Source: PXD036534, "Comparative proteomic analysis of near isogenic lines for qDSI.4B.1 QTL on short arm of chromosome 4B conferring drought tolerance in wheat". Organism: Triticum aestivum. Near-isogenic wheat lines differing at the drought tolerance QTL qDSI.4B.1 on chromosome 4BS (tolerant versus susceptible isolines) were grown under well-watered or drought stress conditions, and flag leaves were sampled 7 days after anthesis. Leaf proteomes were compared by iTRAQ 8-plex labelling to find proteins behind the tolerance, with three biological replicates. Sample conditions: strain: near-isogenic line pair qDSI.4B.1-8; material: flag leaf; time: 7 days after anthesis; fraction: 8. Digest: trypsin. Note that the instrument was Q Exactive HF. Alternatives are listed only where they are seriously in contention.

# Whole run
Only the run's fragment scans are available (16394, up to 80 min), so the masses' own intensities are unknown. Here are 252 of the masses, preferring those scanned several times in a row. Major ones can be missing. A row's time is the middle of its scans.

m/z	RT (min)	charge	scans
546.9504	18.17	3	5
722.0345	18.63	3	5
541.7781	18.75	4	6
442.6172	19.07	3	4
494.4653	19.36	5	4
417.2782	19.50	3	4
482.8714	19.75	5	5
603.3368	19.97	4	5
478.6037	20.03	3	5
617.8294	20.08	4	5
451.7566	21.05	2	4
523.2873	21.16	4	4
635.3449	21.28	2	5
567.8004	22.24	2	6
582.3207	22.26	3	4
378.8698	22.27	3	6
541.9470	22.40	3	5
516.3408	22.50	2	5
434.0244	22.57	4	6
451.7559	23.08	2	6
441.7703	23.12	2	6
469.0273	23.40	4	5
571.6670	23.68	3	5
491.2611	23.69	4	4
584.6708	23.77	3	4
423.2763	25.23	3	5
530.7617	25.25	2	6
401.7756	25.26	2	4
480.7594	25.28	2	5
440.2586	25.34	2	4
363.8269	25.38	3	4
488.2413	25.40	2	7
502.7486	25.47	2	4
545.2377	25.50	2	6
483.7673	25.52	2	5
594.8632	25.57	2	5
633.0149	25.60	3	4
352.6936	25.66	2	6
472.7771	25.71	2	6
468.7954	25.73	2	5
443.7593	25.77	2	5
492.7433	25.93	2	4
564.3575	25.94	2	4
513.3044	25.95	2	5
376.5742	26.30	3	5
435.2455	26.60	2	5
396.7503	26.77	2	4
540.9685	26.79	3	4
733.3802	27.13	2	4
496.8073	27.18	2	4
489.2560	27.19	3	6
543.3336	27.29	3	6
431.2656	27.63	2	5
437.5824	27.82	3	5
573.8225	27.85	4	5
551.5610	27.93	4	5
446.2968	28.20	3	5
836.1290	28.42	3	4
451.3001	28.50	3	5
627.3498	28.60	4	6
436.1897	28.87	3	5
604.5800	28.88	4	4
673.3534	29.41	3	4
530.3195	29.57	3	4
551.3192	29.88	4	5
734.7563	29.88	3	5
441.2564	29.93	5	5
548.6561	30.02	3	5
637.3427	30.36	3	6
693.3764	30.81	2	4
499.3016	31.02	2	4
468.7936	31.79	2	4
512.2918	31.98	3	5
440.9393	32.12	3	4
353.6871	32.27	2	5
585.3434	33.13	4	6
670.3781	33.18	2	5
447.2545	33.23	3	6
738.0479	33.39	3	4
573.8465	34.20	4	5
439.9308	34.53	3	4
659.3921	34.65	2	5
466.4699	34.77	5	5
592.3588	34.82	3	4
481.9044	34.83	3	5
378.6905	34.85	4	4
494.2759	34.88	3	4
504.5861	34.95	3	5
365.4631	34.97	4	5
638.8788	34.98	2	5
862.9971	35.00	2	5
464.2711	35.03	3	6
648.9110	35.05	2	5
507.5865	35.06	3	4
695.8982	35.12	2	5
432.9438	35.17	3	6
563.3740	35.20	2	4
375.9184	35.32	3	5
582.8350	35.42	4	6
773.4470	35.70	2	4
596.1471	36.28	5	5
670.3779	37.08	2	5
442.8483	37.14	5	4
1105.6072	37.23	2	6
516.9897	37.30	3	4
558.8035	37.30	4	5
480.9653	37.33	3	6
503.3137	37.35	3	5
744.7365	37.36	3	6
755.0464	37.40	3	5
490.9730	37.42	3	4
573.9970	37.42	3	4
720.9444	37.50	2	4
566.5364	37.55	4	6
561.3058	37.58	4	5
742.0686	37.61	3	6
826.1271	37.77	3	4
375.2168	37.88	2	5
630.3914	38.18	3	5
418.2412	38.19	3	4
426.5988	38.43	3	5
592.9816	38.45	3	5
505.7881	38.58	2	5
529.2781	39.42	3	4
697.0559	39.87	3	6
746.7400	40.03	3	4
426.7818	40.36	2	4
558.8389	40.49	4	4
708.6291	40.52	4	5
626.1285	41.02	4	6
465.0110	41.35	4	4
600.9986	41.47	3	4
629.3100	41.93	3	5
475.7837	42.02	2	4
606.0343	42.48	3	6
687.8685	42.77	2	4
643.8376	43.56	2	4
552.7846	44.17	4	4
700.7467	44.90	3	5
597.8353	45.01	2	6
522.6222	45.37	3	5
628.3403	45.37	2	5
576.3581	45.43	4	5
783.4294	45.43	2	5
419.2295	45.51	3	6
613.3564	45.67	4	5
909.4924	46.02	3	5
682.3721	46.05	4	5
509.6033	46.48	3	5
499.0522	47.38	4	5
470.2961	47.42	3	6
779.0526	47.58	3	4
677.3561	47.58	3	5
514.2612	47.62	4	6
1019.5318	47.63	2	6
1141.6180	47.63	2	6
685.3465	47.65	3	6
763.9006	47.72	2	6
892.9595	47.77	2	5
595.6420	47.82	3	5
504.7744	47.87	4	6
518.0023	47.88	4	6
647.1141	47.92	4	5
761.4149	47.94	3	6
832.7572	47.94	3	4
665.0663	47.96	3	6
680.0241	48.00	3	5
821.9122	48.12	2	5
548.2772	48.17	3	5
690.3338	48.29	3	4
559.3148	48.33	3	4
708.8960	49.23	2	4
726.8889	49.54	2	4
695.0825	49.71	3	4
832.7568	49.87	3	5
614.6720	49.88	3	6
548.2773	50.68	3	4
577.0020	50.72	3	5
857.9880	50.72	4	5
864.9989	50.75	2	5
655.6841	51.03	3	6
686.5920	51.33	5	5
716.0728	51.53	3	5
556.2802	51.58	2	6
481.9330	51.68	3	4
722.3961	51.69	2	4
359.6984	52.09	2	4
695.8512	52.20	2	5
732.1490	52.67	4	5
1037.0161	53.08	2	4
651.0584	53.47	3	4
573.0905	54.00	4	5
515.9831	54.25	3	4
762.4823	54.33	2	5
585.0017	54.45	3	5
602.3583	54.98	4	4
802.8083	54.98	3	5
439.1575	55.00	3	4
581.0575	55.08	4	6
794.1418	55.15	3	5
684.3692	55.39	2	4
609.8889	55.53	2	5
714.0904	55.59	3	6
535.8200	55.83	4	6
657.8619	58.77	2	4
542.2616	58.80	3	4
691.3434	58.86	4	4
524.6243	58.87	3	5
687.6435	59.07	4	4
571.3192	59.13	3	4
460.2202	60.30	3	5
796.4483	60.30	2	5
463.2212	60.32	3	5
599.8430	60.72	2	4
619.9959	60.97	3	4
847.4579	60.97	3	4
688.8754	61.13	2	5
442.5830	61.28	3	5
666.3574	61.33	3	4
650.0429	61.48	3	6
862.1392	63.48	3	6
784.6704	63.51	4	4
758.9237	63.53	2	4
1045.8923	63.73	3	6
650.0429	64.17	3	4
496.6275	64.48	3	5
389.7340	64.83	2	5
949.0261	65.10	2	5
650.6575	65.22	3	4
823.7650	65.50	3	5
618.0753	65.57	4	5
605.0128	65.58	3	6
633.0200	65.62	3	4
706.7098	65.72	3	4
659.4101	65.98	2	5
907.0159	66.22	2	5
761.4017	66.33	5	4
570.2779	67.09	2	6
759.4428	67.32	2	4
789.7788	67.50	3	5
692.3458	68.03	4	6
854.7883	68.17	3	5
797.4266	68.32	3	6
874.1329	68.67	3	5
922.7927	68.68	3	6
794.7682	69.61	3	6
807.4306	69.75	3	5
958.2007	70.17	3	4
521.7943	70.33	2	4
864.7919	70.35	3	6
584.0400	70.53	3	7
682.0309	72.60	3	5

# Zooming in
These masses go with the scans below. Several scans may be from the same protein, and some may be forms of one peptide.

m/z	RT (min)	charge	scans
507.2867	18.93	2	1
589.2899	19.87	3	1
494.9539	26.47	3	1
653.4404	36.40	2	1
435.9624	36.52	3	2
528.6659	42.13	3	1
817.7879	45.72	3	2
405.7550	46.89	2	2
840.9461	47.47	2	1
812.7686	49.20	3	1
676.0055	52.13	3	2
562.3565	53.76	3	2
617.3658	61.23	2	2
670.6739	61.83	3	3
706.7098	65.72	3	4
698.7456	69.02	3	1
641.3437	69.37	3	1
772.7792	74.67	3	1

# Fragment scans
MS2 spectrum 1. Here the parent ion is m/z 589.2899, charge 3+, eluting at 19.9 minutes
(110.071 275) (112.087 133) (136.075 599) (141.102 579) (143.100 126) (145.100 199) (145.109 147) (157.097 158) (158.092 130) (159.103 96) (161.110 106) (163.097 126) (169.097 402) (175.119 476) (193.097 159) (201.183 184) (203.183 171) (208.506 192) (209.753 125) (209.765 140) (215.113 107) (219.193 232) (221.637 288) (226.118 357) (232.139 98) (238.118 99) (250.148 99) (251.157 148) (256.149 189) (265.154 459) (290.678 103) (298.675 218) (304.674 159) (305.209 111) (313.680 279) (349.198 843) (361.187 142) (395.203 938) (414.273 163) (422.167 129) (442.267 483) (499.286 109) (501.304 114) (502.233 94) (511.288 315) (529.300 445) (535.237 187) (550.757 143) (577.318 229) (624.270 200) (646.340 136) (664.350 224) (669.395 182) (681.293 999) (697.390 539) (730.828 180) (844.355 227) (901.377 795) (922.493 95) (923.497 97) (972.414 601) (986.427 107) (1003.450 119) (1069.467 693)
Fragment assignments: y1 +R = 175.12 | y2 +G = 232.14 | y3 +Y = 395.20 | y6 +GGD = 624.27 | y7 +G = 681.29 | y8 +Y = 844.36 | y9 +G = 901.38 | y10 +A = 972.41 | y11 +P = 1069.47 | y11^2 = 535.24 | b1 +[iTRAQ8plex]-H = 442.27 | b1^2 = 221.64 | b2 +S = 529.30 | b2^2 = 265.15 | b3^2 +P = 313.68 | b4 +A = 697.39 | b4^2 = 349.20 | b7 +PAG = 922.49 | y1-NH3 = 158.09 | y2-NH3 = 215.11 | b2-H2O = 511.29 | b2-H2O^2 = 256.15 | b3-H2O^2 = 304.67 | a1 = 414.27 | a2 = 501.30 | a4 = 669.40 | PA-CO internal = 141.10 | PA internal = 169.10 | PAG internal = 226.12 | imm H = 110.07 | imm R-NH3 = 112.09 | imm Y = 136.08 | whole tag = 305.21 | b7 M+1 = 923.50
Possible identities:
1. [iTRAQ8plex]-HSPAPAGYGGGDYGR: 99%
Source protein: PH domain-containing protein (A0A3B6GMS8)

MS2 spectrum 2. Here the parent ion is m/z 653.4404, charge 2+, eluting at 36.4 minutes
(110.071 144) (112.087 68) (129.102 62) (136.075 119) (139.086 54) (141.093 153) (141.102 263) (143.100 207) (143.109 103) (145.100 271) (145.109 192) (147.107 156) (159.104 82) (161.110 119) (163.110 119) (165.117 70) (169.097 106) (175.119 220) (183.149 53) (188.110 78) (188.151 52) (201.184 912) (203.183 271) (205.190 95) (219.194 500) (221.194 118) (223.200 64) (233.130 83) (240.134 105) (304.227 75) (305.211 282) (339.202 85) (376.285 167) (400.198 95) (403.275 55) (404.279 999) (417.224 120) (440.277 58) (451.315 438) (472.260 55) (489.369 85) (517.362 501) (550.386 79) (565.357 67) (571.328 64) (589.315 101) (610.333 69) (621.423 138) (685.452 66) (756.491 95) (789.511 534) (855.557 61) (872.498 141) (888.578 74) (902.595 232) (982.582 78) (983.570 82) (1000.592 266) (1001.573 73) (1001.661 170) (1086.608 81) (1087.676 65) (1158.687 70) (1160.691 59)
Fragment assignments: y1 +K[iTRAQ8plex] = 451.32 | y2 +V = 550.39 | y3 +A = 621.42 | y5 +PA = 789.51 | y6 +L = 902.60 | b1 +[iTRAQ8plex]-V = 404.28 | b2 +L = 517.36 | b4 +PA = 685.45 | b5 +A = 756.49 | b6 +V = 855.56 | a1 = 376.29 | a2 = 489.37 | PAA internal = 240.13 | PAAV internal = 339.20 | whole tag = 305.21
Possible identities:
1. [iTRAQ8plex]-VLPAAVK[iTRAQ8plex]: 98%
Source protein: Citrate synthase (CFC21_092294, A0A9R1MU01)

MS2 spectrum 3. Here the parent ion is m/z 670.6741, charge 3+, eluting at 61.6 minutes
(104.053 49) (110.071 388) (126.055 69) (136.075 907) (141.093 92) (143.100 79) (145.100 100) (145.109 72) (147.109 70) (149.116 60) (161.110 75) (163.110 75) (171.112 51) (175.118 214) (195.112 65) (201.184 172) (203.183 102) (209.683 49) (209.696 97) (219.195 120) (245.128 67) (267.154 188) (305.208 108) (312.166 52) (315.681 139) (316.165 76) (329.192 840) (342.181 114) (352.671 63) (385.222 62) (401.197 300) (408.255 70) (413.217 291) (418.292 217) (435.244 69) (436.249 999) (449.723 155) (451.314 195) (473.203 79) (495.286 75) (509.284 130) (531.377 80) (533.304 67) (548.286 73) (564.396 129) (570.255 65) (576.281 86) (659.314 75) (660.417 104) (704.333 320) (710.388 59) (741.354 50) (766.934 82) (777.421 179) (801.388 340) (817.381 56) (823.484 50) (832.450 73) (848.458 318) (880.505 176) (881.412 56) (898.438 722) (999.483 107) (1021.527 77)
Fragment assignments: y1 +R = 175.12 | y3 +GP = 329.19 | y6 +PYD = 704.33 | y6^2 = 352.67 | y7 +P = 801.39 | y7^2 = 401.20 | y8 +P = 898.44 | y8^2 = 449.72 | y9 +T = 999.48 | b1 +[iTRAQ8plex]-M = 436.25 | b2 +P = 533.30 | b4 +PF = 777.42 | b5 +A = 848.46 | y3-NH3 = 312.17 | y8-NH3 = 881.41 | a1 = 408.26 | PP internal = 195.11 | PF internal = 245.13 | PFA internal = 316.17 | PPF internal = 342.18 | PPFA internal = 413.22 | PPYD internal = 473.20 | PPPYD internal = 570.26 | PPFAY internal = 576.28 | imm M = 104.05 | imm Y = 136.08
Possible identities:
1. [iTRAQ8plex]-MPPFAYTPPPYDGPR: 99%
Source protein: alanine--glyoxylate transaminase (CFC21_007820, A0A9R1IRS8)

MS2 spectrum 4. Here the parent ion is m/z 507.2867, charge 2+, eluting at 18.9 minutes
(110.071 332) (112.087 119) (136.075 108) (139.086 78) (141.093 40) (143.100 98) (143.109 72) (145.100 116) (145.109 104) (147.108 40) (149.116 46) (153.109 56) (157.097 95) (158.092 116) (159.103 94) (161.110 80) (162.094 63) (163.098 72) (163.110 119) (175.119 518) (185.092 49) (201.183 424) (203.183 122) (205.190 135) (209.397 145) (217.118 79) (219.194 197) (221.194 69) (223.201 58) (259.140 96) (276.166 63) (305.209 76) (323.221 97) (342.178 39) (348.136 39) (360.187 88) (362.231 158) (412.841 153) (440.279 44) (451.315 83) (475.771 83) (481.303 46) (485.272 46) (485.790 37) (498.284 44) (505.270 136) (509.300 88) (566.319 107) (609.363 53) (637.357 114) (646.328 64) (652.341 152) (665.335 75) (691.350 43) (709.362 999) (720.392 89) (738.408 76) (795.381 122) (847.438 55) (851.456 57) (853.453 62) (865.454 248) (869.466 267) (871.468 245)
Fragment assignments: y1 +R = 175.12 | y2 +T = 276.17 | y5 +GAT = 505.27 | y6 +F = 652.34 | b1 +[iTRAQ8plex]-G = 362.23 | b2 +F = 509.30 | b3 +G = 566.32 | b4 +A = 637.36 | b5 +T = 738.41 | y1-NH3 = 158.09 | y2-NH3 = 259.14 | y3-NH3 = 360.19 | b5-H2O = 720.39 | a2 = 481.30 | a4 = 609.36 | p-H2O^2 = 498.28 | imm R-NH3 = 112.09 | whole tag = 305.21
Possible identities:
1. [iTRAQ8plex]-GFGATTR: 99%
Source protein: chitinase (CFC21_017866, A0A9R1E239)

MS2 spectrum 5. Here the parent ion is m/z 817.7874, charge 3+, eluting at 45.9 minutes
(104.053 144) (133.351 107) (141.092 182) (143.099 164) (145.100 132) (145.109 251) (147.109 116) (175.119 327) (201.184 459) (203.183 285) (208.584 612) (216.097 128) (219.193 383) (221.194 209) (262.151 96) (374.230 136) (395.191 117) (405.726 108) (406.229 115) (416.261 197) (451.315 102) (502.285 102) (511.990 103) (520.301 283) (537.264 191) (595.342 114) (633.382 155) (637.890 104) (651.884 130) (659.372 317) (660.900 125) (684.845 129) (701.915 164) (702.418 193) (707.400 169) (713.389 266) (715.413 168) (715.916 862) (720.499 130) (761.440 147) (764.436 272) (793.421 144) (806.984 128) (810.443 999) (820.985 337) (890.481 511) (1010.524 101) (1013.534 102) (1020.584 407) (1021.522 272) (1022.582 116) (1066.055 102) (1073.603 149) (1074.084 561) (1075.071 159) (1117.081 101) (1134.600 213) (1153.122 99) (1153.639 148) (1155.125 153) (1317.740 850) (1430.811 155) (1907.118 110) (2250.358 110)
Fragment assignments: y1 +K[iTRAQ8plex] = 451.32 | y3 +RL = 720.50 | y8 = 1317.74 | y8^2 = 659.37 | y9 +I = 1430.81 | y9^2 = 715.92 | b2 +[iTRAQ8plex]-SQ = 520.30 | b3 +L = 633.38 | b4 +Q = 761.44 | b5 +E = 890.48 | b6 +M = 1021.52 | b7 +I = 1134.60 | y9-NH3^2 = 707.40 | b2-H2O = 502.29 | imm M = 104.05
Possible identities:
1. [iTRAQ8plex]-SQLQEMIPEQQDRLK[iTRAQ8plex]: 99%
Source protein: Citrate synthase (CFC21_092294, A0A9R1MU01)

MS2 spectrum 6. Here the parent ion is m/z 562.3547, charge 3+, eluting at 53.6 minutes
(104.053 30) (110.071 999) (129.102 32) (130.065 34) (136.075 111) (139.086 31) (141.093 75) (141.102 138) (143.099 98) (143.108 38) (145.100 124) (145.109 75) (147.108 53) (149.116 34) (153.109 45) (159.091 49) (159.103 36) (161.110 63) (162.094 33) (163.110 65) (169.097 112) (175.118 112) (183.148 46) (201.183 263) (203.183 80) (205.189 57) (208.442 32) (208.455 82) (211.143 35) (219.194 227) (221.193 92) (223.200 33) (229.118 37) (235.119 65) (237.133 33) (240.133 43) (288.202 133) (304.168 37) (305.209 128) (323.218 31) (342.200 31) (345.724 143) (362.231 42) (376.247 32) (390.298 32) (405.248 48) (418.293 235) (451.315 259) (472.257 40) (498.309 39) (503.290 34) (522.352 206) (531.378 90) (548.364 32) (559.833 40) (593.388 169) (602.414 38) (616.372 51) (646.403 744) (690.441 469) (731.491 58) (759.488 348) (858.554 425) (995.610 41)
Fragment assignments: y1 +K[iTRAQ8plex] = 451.32 | y2 +A = 522.35 | y3 +A = 593.39 | y4 +P = 690.44 | y4^2 = 345.72 | b1 +[iTRAQ8plex]-L = 418.29 | b2 +L = 531.38 | b3 +D = 646.40 | b4 +I = 759.49 | b5 +V = 858.55 | b6 +H = 995.61 | b6^2 = 498.31 | a1 = 390.30 | a4 = 731.49 | PA-CO internal = 141.10 | PA internal = 169.10 | LD internal = 229.12 | HP internal = 235.12 | VH internal = 237.13 | PAA internal = 240.13 | LDI internal = 342.20 | imm H = 110.07 | whole tag = 305.21
Possible identities:
1. [iTRAQ8plex]-LLDIVHPAAK[iTRAQ8plex]: 99%
Source protein: T-complex protein 1 subunit eta (CFC21_087470, A0A9R1IH87)

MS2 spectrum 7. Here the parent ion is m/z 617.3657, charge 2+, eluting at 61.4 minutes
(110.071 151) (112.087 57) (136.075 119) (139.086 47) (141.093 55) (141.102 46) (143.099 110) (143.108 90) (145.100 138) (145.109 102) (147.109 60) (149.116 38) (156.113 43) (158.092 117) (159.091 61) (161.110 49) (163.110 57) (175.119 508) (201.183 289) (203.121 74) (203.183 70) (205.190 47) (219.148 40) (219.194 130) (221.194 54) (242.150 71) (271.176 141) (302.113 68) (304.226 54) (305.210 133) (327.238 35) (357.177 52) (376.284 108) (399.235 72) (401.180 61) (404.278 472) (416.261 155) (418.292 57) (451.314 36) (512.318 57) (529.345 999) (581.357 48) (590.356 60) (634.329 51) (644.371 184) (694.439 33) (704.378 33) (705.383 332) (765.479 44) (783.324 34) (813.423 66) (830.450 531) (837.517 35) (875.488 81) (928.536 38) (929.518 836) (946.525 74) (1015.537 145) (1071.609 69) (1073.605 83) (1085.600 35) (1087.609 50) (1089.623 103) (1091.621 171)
Fragment assignments: y1 +R = 175.12 | y4 +GAL = 416.26 | y5 +I = 529.35 | y6 +D = 644.37 | y7 +W = 830.45 | b1 +[iTRAQ8plex]-V = 404.28 | b2 +W = 590.36 | b3 +D = 705.38 | b5 +IG = 875.49 | b6 +A = 946.53 | y1-NH3 = 158.09 | y2-NH3 = 271.18 | y4-NH3 = 399.24 | y5-NH3 = 512.32 | y7-NH3 = 813.42 | a1 = 376.28 | IGA internal = 242.15 | WD internal = 302.11 | DIGA internal = 357.18 | imm R-NH3 = 112.09 | imm W = 159.09 | whole tag = 305.21
Possible identities:
1. [iTRAQ8plex]-VWDIGALR: 99%
Source protein: Uncharacterized protein (LOC123090852, A0A3B6IMT6)

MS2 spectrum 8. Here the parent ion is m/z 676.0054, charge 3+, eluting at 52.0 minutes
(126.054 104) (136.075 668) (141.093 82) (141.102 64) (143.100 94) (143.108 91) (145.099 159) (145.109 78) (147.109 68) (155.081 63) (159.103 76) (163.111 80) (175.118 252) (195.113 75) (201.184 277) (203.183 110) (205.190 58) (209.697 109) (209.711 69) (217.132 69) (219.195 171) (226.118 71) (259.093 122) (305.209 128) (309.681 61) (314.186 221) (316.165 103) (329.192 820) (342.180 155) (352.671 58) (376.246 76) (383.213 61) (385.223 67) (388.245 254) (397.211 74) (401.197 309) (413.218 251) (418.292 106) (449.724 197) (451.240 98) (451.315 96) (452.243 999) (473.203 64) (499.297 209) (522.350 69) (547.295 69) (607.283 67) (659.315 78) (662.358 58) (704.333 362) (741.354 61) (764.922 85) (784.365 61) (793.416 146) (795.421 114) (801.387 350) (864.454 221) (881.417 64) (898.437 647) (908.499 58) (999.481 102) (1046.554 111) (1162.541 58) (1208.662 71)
Against scan 3, this peptide measures about 15.99 Da heavier. Recurring here: scan 3's y3, y6, y6^2, y7, y7^2, y8, y8^2 and y9. Shifted by that mass: scan 3's b1 to 452.24, b4 to 793.42, b5 to 864.45.
Fragment assignments: y1 +R = 175.12 | y3 +GP = 329.19 | y5 +YD = 607.28 | y6 +P = 704.33 | y6^2 = 352.67 | y7 +P = 801.39 | y7^2 = 401.20 | y8 +P = 898.44 | y8^2 = 449.72 | y9 +T = 999.48 | y10 +Y = 1162.54 | b1 +[iTRAQ8plex]-M[Oxidation] = 452.24 | b4 +PPF = 793.42 | b5 +A = 864.45 | y7-NH3 = 784.37 | y8-NH3 = 881.42 | GP internal = 155.08 | PP internal = 195.11 | PFA internal = 316.17 | PPF internal = 342.18 | PPFA internal = 413.22 | PPYD internal = 473.20 | imm Y = 136.08 | whole tag = 305.21
Possible identities:
1. [iTRAQ8plex]-M[Oxidation]PPFAYTPPPYDGPR: 99%
Source protein: alanine--glyoxylate transaminase (CFC21_007820, A0A9R1IRS8)

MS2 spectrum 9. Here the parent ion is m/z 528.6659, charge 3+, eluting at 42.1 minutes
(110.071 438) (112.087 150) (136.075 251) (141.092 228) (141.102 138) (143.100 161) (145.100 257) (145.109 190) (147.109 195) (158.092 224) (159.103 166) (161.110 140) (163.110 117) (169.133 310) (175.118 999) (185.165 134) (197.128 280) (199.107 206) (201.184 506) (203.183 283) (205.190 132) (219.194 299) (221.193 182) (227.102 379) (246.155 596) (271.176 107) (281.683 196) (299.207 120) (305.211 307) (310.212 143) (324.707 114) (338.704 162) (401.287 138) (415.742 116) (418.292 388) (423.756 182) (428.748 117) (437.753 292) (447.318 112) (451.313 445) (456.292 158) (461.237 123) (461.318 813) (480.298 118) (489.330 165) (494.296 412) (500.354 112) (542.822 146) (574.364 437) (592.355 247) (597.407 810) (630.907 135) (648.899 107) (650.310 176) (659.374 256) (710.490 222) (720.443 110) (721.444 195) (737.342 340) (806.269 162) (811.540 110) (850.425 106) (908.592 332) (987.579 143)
Fragment assignments: y1 +R = 175.12 | y3 +LI = 401.29 | y4 +V = 500.35 | y5 +P = 597.41 | y5^2 = 299.21 | y6 +L = 710.49 | y7 +T = 811.54 | y8 +P = 908.59 | b2^2 +[iTRAQ8plex]-TR = 281.68 | b3^2 +N = 338.70 | b5^2 +PT = 437.75 | b6 +L = 987.58 | b6^2 = 494.30 | b7^2 +P = 542.82 | b8^2 +V = 592.36 | b9^2 +L = 648.90 | y1-NH3 = 158.09 | y2-NH3 = 271.18 | b3-NH3 = 659.37 | b5-H2O^2 = 428.75 | LPV internal = 310.21 | imm R-NH3 = 112.09 | whole tag = 305.21
Possible identities:
1. [iTRAQ8plex]-TRNPTLPVLIR: 99%
Source protein: Ribosomal protein/NADH dehydrogenase domain-containing protein (CAMPLR22A2D_LOCUS2697, A0A7H4LHJ9)

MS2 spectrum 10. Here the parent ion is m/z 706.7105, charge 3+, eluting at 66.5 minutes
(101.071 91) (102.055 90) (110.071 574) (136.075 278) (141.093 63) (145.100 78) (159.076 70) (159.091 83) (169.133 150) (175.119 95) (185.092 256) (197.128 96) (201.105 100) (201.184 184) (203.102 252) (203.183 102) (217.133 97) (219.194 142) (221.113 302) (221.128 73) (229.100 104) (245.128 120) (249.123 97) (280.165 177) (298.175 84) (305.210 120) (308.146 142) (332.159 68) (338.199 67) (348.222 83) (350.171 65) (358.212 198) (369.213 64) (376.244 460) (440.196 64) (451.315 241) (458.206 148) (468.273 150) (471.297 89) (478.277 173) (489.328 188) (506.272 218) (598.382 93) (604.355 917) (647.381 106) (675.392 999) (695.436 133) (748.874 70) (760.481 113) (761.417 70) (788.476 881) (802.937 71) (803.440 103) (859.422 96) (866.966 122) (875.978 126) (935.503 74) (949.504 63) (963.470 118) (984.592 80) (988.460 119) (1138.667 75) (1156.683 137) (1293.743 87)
Fragment assignments: y2 +TT = 221.11 | b1 +[iTRAQ8plex]-A = 376.24 | b2 +I = 489.33 | b3 +D = 604.36 | b4 +A = 675.39 | b5 +L = 788.48 | b7 +PV = 984.59 | b9 +TA = 1156.68 | b10 +H = 1293.74 | b10^2 = 647.38 | b12^2 +PM = 761.42 | b14^2 +TQ = 875.98 | b15^2 +F = 949.50 | y1-H2O = 102.06 | y2-H2O = 203.10 | y3-H2O = 350.17 | y14-H2O^2 = 748.87 | b9-H2O = 1138.67 | b13-H2O^2 = 802.94 | b14-H2O^2 = 866.97 | a5 = 760.48 | PV-CO internal = 169.13 | PV internal = 197.13 | PM-CO internal = 201.11 | FT-CO internal = 221.13 | PM internal = 229.10 | FT internal = 249.12 | PVT-H2O internal = 280.17 | PVT internal = 298.18 | PVTA internal = 369.21 | PMTQ internal = 458.21 | PVTAH internal = 506.27 | imm Q = 101.07 | imm H = 110.07 | whole tag = 305.21 | b13-H2O^2 M+1 = 803.44
Possible identities:
1. [iTRAQ8plex]-AIDALPVTAHPMTQFTT: 99%
Source protein: Citrate synthase (CFC21_092294, A0A9R1MU01)

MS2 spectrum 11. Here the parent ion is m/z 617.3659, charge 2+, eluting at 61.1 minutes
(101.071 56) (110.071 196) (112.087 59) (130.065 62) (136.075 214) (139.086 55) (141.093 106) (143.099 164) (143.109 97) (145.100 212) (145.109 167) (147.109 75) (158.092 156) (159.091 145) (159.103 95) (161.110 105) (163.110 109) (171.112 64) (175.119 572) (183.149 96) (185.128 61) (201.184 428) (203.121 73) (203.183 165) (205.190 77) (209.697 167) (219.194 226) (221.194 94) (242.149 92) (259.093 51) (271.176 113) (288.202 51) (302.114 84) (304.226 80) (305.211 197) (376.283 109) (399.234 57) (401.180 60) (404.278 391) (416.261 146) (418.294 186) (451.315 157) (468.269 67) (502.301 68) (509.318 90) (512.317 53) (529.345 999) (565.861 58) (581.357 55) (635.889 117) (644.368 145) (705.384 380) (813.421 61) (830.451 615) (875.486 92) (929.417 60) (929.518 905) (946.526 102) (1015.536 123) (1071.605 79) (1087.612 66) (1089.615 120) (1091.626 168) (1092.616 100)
The same precursor as scan 7 and at about the same time. Recurring here: scan 7's b3, b5, b6, y1, y4, y5, y6 and y7.
Fragment assignments: y1 +R = 175.12 | y2 +L = 288.20 | y4 +GA = 416.26 | y5 +I = 529.35 | y6 +D = 644.37 | y7 +W = 830.45 | b1 +[iTRAQ8plex]-V = 404.28 | b3 +WD = 705.38 | b5 +IG = 875.49 | b6 +A = 946.53 | y1-NH3 = 158.09 | y2-NH3 = 271.18 | y4-NH3 = 399.23 | y5-NH3 = 512.32 | y7-NH3 = 813.42 | a1 = 376.28 | IG internal = 171.11 | AL internal = 185.13 | IGA internal = 242.15 | WD internal = 302.11 | imm R-NH3 = 112.09 | imm W = 159.09 | whole tag = 305.21
Possible identities:
1. [iTRAQ8plex]-VWDIGALR: 99%
Source protein: Uncharacterized protein (LOC123090852, A0A3B6IMT6)

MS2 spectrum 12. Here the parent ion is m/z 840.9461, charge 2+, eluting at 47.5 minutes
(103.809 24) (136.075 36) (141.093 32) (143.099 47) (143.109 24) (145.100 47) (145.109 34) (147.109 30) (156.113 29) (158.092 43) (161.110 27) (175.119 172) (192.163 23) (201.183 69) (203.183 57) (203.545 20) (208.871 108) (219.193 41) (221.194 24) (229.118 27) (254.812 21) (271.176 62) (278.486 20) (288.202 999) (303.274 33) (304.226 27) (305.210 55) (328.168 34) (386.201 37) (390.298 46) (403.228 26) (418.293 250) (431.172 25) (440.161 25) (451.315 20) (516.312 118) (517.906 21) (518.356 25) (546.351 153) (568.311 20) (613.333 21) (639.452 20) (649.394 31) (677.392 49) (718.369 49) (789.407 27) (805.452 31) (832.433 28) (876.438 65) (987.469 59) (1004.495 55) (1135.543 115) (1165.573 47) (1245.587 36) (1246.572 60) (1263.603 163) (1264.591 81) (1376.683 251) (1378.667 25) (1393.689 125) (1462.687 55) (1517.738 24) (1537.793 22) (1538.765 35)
Fragment assignments: y1 +R = 175.12 | y2 +L = 288.20 | y3 +D = 403.23 | y4 +L = 516.31 | y6 +SD = 718.37 | y7 +A = 789.41 | y8 +S = 876.44 | y9 +Q = 1004.50 | y10 +M = 1135.54 | y11 +Q = 1263.60 | b1 +[iTRAQ8plex]-L = 418.29 | b2 +Q = 546.35 | b3 +M = 677.39 | b4 +Q = 805.45 | b8 = 1165.57 | b10 +LD = 1393.69 | y1-NH3 = 158.09 | y2-NH3 = 271.18 | y3-NH3 = 386.20 | y5-H2O = 613.33 | y9-NH3 = 987.47 | y11-H2O = 1245.59 | y11-NH3 = 1246.57 | a1 = 390.30 | a2 = 518.36 | a3 = 649.39 | p-NH3^2 = 832.43 | DL internal = 229.12 | SDLD internal = 431.17 | whole tag = 305.21
Possible identities:
1. [iTRAQ8plex]-LQMQSASDLDLR: 99%
Source protein: Citrate synthase (CFC21_092294, A0A9R1MU01)

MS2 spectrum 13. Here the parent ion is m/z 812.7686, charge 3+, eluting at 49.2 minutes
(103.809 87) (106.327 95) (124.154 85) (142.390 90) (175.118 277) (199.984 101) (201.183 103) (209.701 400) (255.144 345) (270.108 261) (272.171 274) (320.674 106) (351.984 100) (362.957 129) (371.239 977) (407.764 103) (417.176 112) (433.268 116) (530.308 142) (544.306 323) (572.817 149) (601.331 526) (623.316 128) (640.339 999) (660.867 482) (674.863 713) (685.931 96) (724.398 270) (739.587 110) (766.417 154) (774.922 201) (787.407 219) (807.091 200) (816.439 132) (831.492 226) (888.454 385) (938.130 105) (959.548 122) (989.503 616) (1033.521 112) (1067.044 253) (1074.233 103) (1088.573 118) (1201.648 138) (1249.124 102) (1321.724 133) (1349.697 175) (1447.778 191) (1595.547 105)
Fragment assignments: y1 +R = 175.12 | y2 +P = 272.17 | y3 +V = 371.24 | y6 +PGD = 640.34 | y6^2 = 320.67 | y7 +F = 787.41 | y8 +T = 888.45 | y9 +T = 989.50 | y10 +V = 1088.57 | y13 +GGF = 1349.70 | b1 +[iTRAQ8plex]-Q = 433.27 | b4 +RIE = 831.49 | b5 +Q = 959.55 | b6^2 +Q = 544.31 | b7^2 +G = 572.82 | b8 +G = 1201.65 | b8^2 = 601.33 | b9^2 +F = 674.86 | b10 +V = 1447.78 | b10^2 = 724.40 | b11^2 +T = 774.92 | b16^2 = 1033.52 | y2-NH3 = 255.14 | y6-NH3 = 623.32 | b11-NH3^2 = 766.42 | b12-H2O^2 = 816.44 | p-NH3^3 = 807.09 | PGD internal = 270.11 | FPGD internal = 417.18
Possible identities:
1. [iTRAQ8plex]-QRIEQQGGFVTTFPGDVPR: 99%
Source protein: protein-serine/threonine phosphatase (CFC21_031376, A0A9R1EXR9)

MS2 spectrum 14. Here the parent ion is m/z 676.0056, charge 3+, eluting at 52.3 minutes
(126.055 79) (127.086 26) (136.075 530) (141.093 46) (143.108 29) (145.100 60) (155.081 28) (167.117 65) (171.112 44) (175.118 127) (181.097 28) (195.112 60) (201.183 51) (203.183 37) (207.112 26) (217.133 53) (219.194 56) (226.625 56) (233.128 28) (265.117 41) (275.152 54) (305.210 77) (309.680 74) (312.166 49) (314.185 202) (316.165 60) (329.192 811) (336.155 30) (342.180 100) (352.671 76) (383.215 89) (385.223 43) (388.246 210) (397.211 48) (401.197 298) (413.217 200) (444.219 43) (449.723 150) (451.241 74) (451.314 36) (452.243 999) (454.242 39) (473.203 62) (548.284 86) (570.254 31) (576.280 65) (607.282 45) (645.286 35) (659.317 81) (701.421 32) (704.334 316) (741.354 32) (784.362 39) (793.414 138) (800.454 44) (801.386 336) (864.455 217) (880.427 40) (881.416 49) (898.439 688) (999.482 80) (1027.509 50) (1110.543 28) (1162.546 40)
The same precursor as scan 8 and at about the same time. The peaks in common include that scan's y6, y6^2, y7, y7^2, y8, y8^2, y9 and y10.
Fragment assignments: y1 +R = 175.12 | y3 +GP = 329.19 | y4 +D = 444.22 | y5 +Y = 607.28 | y6 +P = 704.33 | y6^2 = 352.67 | y7 +P = 801.39 | y7^2 = 401.20 | y8 +P = 898.44 | y8^2 = 449.72 | y9 +T = 999.48 | y10 +Y = 1162.55 | b1 +[iTRAQ8plex]-M[Oxidation] = 452.24 | b4 +PPF = 793.41 | b5 +A = 864.46 | y3-NH3 = 312.17 | y7-NH3 = 784.36 | y8-H2O = 880.43 | y8-NH3 = 881.42 | b5-CH4SO = 800.45 | GP-CO internal = 127.09 | GP internal = 155.08 | PP-CO internal = 167.12 | PP internal = 195.11 | YT internal = 265.12 | PFA internal = 316.17 | AYT internal = 336.16 | PPF internal = 342.18 | PPFA internal = 413.22 | PPYD internal = 473.20 | PPPYD internal = 570.25 | PPFAY internal = 576.28 | imm Y = 136.08 | whole tag = 305.21
Possible identities:
1. [iTRAQ8plex]-M[Oxidation]PPFAYTPPPYDGPR: 99%
Source protein: alanine--glyoxylate transaminase (CFC21_007820, A0A9R1IRS8)

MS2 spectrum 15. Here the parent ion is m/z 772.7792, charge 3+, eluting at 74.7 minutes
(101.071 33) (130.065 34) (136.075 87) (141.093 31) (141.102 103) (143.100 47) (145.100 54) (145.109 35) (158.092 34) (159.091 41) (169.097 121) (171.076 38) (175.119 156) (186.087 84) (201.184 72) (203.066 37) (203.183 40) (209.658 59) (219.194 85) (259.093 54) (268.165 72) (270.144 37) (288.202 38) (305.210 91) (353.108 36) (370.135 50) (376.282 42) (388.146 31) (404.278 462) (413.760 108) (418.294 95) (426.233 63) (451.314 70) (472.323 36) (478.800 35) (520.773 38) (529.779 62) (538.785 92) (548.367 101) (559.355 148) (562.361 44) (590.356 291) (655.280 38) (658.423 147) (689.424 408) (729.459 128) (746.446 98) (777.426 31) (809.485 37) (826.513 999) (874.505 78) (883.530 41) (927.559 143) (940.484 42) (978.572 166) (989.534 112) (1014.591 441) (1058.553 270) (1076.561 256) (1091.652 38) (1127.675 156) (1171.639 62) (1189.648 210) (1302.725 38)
Fragment assignments: y1 +R = 175.12 | y2 +I = 288.20 | y4 +AI = 472.32 | y5 +S = 559.36 | y6 +V = 658.42 | y7 +A = 729.46 | y8 +P = 826.51 | y8^2 = 413.76 | y9 +T = 927.56 | y10 +S = 1014.59 | y11 +L = 1127.68 | b1 +[iTRAQ8plex]-V = 404.28 | b2 +W = 590.36 | b3 +V = 689.42 | b4 +G = 746.45 | b5 +Q = 874.51 | b6 +D = 989.53 | b7 +S = 1076.56 | b8 +L = 1189.65 | b9 +L = 1302.73 | y1-NH3 = 158.09 | y8-NH3 = 809.49 | y15-NH3^2 = 777.43 | b7-H2O = 1058.55 | b8-H2O = 1171.64 | a1 = 376.28 | a2 = 562.36 | PA-CO internal = 141.10 | PA internal = 169.10 | GQ internal = 186.09 | DS internal = 203.07 | PAV internal = 268.17 | TPA internal = 270.14 | GQDS internal = 388.15 | PAVSA internal = 426.23 | imm Q = 101.07 | imm W = 159.09 | whole tag = 305.21
Possible identities:
1. [iTRAQ8plex]-VWVGQDSLLSTPAVSAIIR: 99%
Source protein: phosphoglucomutase (alpha-D-glucose-1,6-bisphosphate-dependent) (LOC123095877, A0A3B6JEF6)

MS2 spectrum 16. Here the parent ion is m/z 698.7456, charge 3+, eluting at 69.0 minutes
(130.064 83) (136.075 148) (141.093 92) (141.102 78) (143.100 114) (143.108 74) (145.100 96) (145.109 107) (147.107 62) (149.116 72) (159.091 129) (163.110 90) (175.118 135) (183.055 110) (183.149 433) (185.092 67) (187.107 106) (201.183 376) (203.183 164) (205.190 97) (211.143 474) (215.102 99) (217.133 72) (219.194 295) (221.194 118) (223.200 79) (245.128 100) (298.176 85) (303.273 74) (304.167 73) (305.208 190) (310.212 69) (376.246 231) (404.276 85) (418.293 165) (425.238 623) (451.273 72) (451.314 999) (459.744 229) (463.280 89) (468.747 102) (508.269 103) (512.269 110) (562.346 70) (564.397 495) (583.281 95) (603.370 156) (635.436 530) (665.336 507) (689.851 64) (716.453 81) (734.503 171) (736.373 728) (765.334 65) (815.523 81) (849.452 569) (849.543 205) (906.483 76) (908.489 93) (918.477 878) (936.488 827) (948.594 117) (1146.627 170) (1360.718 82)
Fragment assignments: y1 +K[iTRAQ8plex] = 451.31 | y2 +L = 564.40 | y3 +A = 635.44 | y4 +V = 734.50 | y6 +VD = 948.59 | b1 +[iTRAQ8plex]-A = 376.25 | b2 +S = 463.28 | b4 +SD = 665.34 | b5 +A = 736.37 | b6 +L = 849.45 | b7 +S = 936.49 | b9 +PL = 1146.63 | b11 +VD = 1360.72 | b7-H2O = 918.48 | a7 = 908.49 | PL-CO internal = 183.15 | SP internal = 185.09 | VD-CO internal = 187.11 | PL internal = 211.14 | VD internal = 215.10 | LSP internal = 298.18 | PLV internal = 310.21 | PLVD internal = 425.24
Possible identities:
1. [iTRAQ8plex]-ASSDALSPLVDVALK[iTRAQ8plex]: 99%
Source protein: phosphoglucomutase (alpha-D-glucose-1,6-bisphosphate-dependent) (LOC123095877, A0A3B6JEF6)

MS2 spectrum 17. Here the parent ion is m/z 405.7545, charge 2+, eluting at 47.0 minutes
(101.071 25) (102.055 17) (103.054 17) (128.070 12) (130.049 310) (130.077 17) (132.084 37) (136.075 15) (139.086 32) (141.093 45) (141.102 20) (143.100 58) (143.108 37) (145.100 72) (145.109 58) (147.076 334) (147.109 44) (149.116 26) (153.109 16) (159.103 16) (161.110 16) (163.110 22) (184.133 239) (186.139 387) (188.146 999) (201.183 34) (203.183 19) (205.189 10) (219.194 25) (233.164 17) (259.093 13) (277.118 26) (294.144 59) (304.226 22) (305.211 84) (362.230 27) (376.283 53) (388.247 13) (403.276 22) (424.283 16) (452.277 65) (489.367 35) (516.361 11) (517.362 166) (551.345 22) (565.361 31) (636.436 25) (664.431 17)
Fragment assignments: nothing assigned
Possible identities: no reliable match

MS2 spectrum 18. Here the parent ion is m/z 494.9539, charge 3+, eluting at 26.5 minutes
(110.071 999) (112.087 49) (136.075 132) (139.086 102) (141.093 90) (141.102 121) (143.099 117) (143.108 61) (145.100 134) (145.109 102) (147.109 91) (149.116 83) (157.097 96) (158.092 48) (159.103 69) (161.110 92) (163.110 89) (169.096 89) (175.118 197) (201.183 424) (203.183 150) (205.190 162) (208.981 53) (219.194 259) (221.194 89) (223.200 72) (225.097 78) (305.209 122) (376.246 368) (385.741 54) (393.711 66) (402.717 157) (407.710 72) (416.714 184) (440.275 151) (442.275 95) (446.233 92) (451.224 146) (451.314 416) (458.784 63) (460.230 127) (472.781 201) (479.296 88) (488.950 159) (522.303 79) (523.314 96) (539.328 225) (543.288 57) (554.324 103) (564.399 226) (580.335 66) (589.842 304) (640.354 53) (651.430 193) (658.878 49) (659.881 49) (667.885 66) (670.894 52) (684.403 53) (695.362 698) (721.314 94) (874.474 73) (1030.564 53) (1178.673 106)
Fragment assignments: y1 +K[iTRAQ8plex] = 451.31 | y2 +L = 564.40 | y3 +S = 651.43 | b1 +[iTRAQ8plex]-A = 376.25 | b2 +F = 523.31 | b3 +G = 580.34 | b4 +D = 695.36 | b5^2 +H = 416.71 | b6^2 +S = 460.23 | y4-H2O^2 = 385.74 | b5-H2O^2 = 407.71 | b6-H2O^2 = 451.22 | p-H2O^3 = 488.95 | HS internal = 225.10 | imm H = 110.07 | whole tag = 305.21
Possible identities:
1. [iTRAQ8plex]-AFGDHSLK[iTRAQ8plex]: 99%
Source protein: protein-serine/threonine phosphatase (CFC21_031376, A0A9R1EXR9)

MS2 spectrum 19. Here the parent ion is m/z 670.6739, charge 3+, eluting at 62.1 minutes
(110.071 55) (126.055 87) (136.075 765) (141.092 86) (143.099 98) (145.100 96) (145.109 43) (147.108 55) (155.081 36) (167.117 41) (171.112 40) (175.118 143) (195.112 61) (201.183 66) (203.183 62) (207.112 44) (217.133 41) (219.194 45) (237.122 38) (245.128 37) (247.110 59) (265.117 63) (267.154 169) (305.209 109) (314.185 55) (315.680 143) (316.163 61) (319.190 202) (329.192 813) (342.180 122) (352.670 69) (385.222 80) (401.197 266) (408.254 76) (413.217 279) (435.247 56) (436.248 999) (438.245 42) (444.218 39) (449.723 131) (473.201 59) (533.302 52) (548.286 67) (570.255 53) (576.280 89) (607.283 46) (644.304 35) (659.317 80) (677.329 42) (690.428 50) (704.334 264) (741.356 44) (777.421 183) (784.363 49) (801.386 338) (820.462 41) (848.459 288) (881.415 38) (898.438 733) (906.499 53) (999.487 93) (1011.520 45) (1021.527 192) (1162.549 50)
The same precursor as scan 3. Shared peaks include that scan's y3, y6, y6^2, y7, y7^2, y8, y8^2 and y9.
Fragment assignments: y1 +R = 175.12 | y3 +GP = 329.19 | y4 +D = 444.22 | y5 +Y = 607.28 | y6 +P = 704.33 | y6^2 = 352.67 | y7 +P = 801.39 | y7^2 = 401.20 | y8 +P = 898.44 | y8^2 = 449.72 | y9 +T = 999.49 | y10 +Y = 1162.55 | b1 +[iTRAQ8plex]-M = 436.25 | b2 +P = 533.30 | b4 +PF = 777.42 | b5 +A = 848.46 | b6 +Y = 1011.52 | y7-NH3 = 784.36 | y8-NH3 = 881.42 | a1 = 408.25 | a5 = 820.46 | GP internal = 155.08 | PP-CO internal = 167.12 | PP internal = 195.11 | PF-CO internal = 217.13 | YT-CO internal = 237.12 | PF internal = 245.13 | YT internal = 265.12 | PFA internal = 316.16 | PPF internal = 342.18 | PPFA internal = 413.22 | PPYD internal = 473.20 | PPPYD internal = 570.26 | PPFAY internal = 576.28 | PPFAYT internal = 677.33 | imm Y = 136.08 | whole tag = 305.21
Possible identities:
1. [iTRAQ8plex]-MPPFAYTPPPYDGPR: 99%
Source protein: alanine--glyoxylate transaminase (CFC21_007820, A0A9R1IRS8)

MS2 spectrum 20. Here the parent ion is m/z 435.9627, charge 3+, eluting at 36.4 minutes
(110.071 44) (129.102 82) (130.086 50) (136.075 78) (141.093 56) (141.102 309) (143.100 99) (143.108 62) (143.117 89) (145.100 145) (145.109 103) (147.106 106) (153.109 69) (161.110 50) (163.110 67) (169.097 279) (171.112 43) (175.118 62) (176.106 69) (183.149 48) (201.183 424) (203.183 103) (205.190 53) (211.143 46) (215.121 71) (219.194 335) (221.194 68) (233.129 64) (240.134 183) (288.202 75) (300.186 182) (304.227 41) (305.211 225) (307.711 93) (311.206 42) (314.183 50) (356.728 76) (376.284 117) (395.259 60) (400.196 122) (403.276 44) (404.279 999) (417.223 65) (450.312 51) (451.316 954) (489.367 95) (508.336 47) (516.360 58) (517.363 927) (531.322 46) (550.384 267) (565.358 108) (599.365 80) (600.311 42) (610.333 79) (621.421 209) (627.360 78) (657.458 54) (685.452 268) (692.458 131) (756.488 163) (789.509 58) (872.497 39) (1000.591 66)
The same neutral mass as scan 2, at another charge and at about the same time. Recurring here: scan 2's b1, b2, b4, b5, y1, y2, y3 and y5.
Fragment assignments: y1 +K[iTRAQ8plex] = 451.32 | y2 +V = 550.38 | y3 +A = 621.42 | y4 +A = 692.46 | y5 +P = 789.51 | y5^2 = 395.26 | b1 +[iTRAQ8plex]-V = 404.28 | b2 +L = 517.36 | b4 +PA = 685.45 | b5 +A = 756.49 | a1 = 376.28 | a2 = 489.37 | a4 = 657.46 | PA-CO internal = 141.10 | AV-CO internal = 143.12 | PA internal = 169.10 | AV internal = 171.11 | LP-CO internal = 183.15 | LP internal = 211.14 | PAA internal = 240.13 | whole tag = 305.21
Possible identities:
1. [iTRAQ8plex]-VLPAAVK[iTRAQ8plex]: 99%
Source protein: Citrate synthase (CFC21_092294, A0A9R1MU01)

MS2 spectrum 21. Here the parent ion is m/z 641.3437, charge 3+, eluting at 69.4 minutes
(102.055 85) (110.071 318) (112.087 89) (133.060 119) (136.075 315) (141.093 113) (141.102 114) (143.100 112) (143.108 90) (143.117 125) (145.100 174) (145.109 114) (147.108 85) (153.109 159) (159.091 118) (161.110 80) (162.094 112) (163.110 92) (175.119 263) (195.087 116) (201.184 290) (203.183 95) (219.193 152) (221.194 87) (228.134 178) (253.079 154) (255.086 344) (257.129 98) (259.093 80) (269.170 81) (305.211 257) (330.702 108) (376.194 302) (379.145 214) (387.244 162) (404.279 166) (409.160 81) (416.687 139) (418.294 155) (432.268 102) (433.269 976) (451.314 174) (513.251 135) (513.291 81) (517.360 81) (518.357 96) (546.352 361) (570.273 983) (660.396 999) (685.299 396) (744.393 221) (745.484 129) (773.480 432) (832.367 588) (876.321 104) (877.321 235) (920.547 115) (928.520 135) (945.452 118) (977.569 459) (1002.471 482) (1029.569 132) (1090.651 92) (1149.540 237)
Fragment assignments: y1 +R = 175.12 | y4 +GGS = 376.19 | y5 +H = 513.25 | y5^2 = 257.13 | y6 +G = 570.27 | y7 +D = 685.30 | y8 +F = 832.37 | y8^2 = 416.69 | y9 +I = 945.45 | y10 +G = 1002.47 | y11 +F = 1149.54 | b1 +[iTRAQ8plex]-Q = 433.27 | b2 +I = 546.35 | b3 +N = 660.40 | b4 +L = 773.48 | b5 +F = 920.55 | b6 +G = 977.57 | b7 +I = 1090.65 | a2 = 518.36 | a4 = 745.48 | GH internal = 195.09 | IN internal = 228.13 | imm H = 110.07 | imm R-NH3 = 112.09 | whole tag = 305.21
Possible identities:
1. [iTRAQ8plex]-QINLFGIFDGHGGSR: 99%
Source protein: protein-serine/threonine phosphatase (CFC21_014095, A0A9R1DU53)

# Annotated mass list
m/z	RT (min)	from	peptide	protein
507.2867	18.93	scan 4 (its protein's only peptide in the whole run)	[iTRAQ8plex]-GFGATTR	chitinase (A0A9R1E239) (rests on one peptide)
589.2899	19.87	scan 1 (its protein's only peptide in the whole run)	[iTRAQ8plex]-HSPAPAGYGGGDYGR	PH domain-containing protein (A0A3B6GMS8) (rests on one peptide)
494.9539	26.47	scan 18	[iTRAQ8plex]-AFGDHSLK[iTRAQ8plex]	protein-serine/threonine phosphatase (A0A9R1EXR9)
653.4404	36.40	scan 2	[iTRAQ8plex]-VLPAAVK[iTRAQ8plex]	Citrate synthase (A0A9R1MU01)
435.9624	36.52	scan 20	[iTRAQ8plex]-VLPAAVK[iTRAQ8plex]	Citrate synthase (A0A9R1MU01)
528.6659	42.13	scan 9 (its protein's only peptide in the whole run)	[iTRAQ8plex]-TRNPTLPVLIR	Ribosomal protein/NADH dehydrogenase domain-containing protein (A0A7H4LHJ9) (rests on one peptide)
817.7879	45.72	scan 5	[iTRAQ8plex]-SQLQEMIPEQQDRLK[iTRAQ8plex]	Citrate synthase (A0A9R1MU01)
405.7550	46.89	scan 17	unknown	-
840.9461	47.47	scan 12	[iTRAQ8plex]-LQMQSASDLDLR	Citrate synthase (A0A9R1MU01)
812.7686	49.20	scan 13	[iTRAQ8plex]-QRIEQQGGFVTTFPGDVPR	protein-serine/threonine phosphatase (A0A9R1EXR9)
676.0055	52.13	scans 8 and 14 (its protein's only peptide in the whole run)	[iTRAQ8plex]-M[Oxidation]PPFAYTPPPYDGPR	alanine--glyoxylate transaminase (A0A9R1IRS8) (rests on one peptide)
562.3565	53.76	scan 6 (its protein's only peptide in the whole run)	[iTRAQ8plex]-LLDIVHPAAK[iTRAQ8plex]	T-complex protein 1 subunit eta (A0A9R1IH87) (rests on one peptide)
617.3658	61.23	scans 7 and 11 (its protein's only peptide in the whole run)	[iTRAQ8plex]-VWDIGALR	Uncharacterized protein (A0A3B6IMT6) (rests on one peptide)
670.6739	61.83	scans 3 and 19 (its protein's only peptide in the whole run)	[iTRAQ8plex]-MPPFAYTPPPYDGPR	alanine--glyoxylate transaminase (A0A9R1IRS8) (rests on one peptide)
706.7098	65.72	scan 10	[iTRAQ8plex]-AIDALPVTAHPMTQFTT	Citrate synthase (A0A9R1MU01)
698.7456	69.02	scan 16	[iTRAQ8plex]-ASSDALSPLVDVALK[iTRAQ8plex]	phosphoglucomutase (alpha-D-glucose-1,6-bisphosphate-dependent) (A0A3B6JEF6)
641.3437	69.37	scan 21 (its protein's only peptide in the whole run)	[iTRAQ8plex]-QINLFGIFDGHGGSR	protein-serine/threonine phosphatase (A0A9R1DU53) (rests on one peptide)
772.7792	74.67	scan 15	[iTRAQ8plex]-VWVGQDSLLSTPAVSAIIR	phosphoglucomutase (alpha-D-glucose-1,6-bisphosphate-dependent) (A0A3B6JEF6)

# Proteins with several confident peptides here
- Scans 2, 5, 10, 12 and 20: 4 peptides of Citrate synthase (CFC21_092294, A0A9R1MU01). These scans cover residues 30-56, 111-117 and 161-177 of its 499 residues.
- Scans 13 and 18: 2 peptides of protein-serine/threonine phosphatase (CFC21_031376, A0A9R1EXR9). These scans cover residues 371-389 and 399-406 of its 482 residues.
- Scans 15 and 16: 2 peptides of phosphoglucomutase (alpha-D-glucose-1,6-bisphosphate-dependent) (LOC123095877, A0A3B6JEF6). These scans cover residues 155-173 and 619-633 of its 650 residues.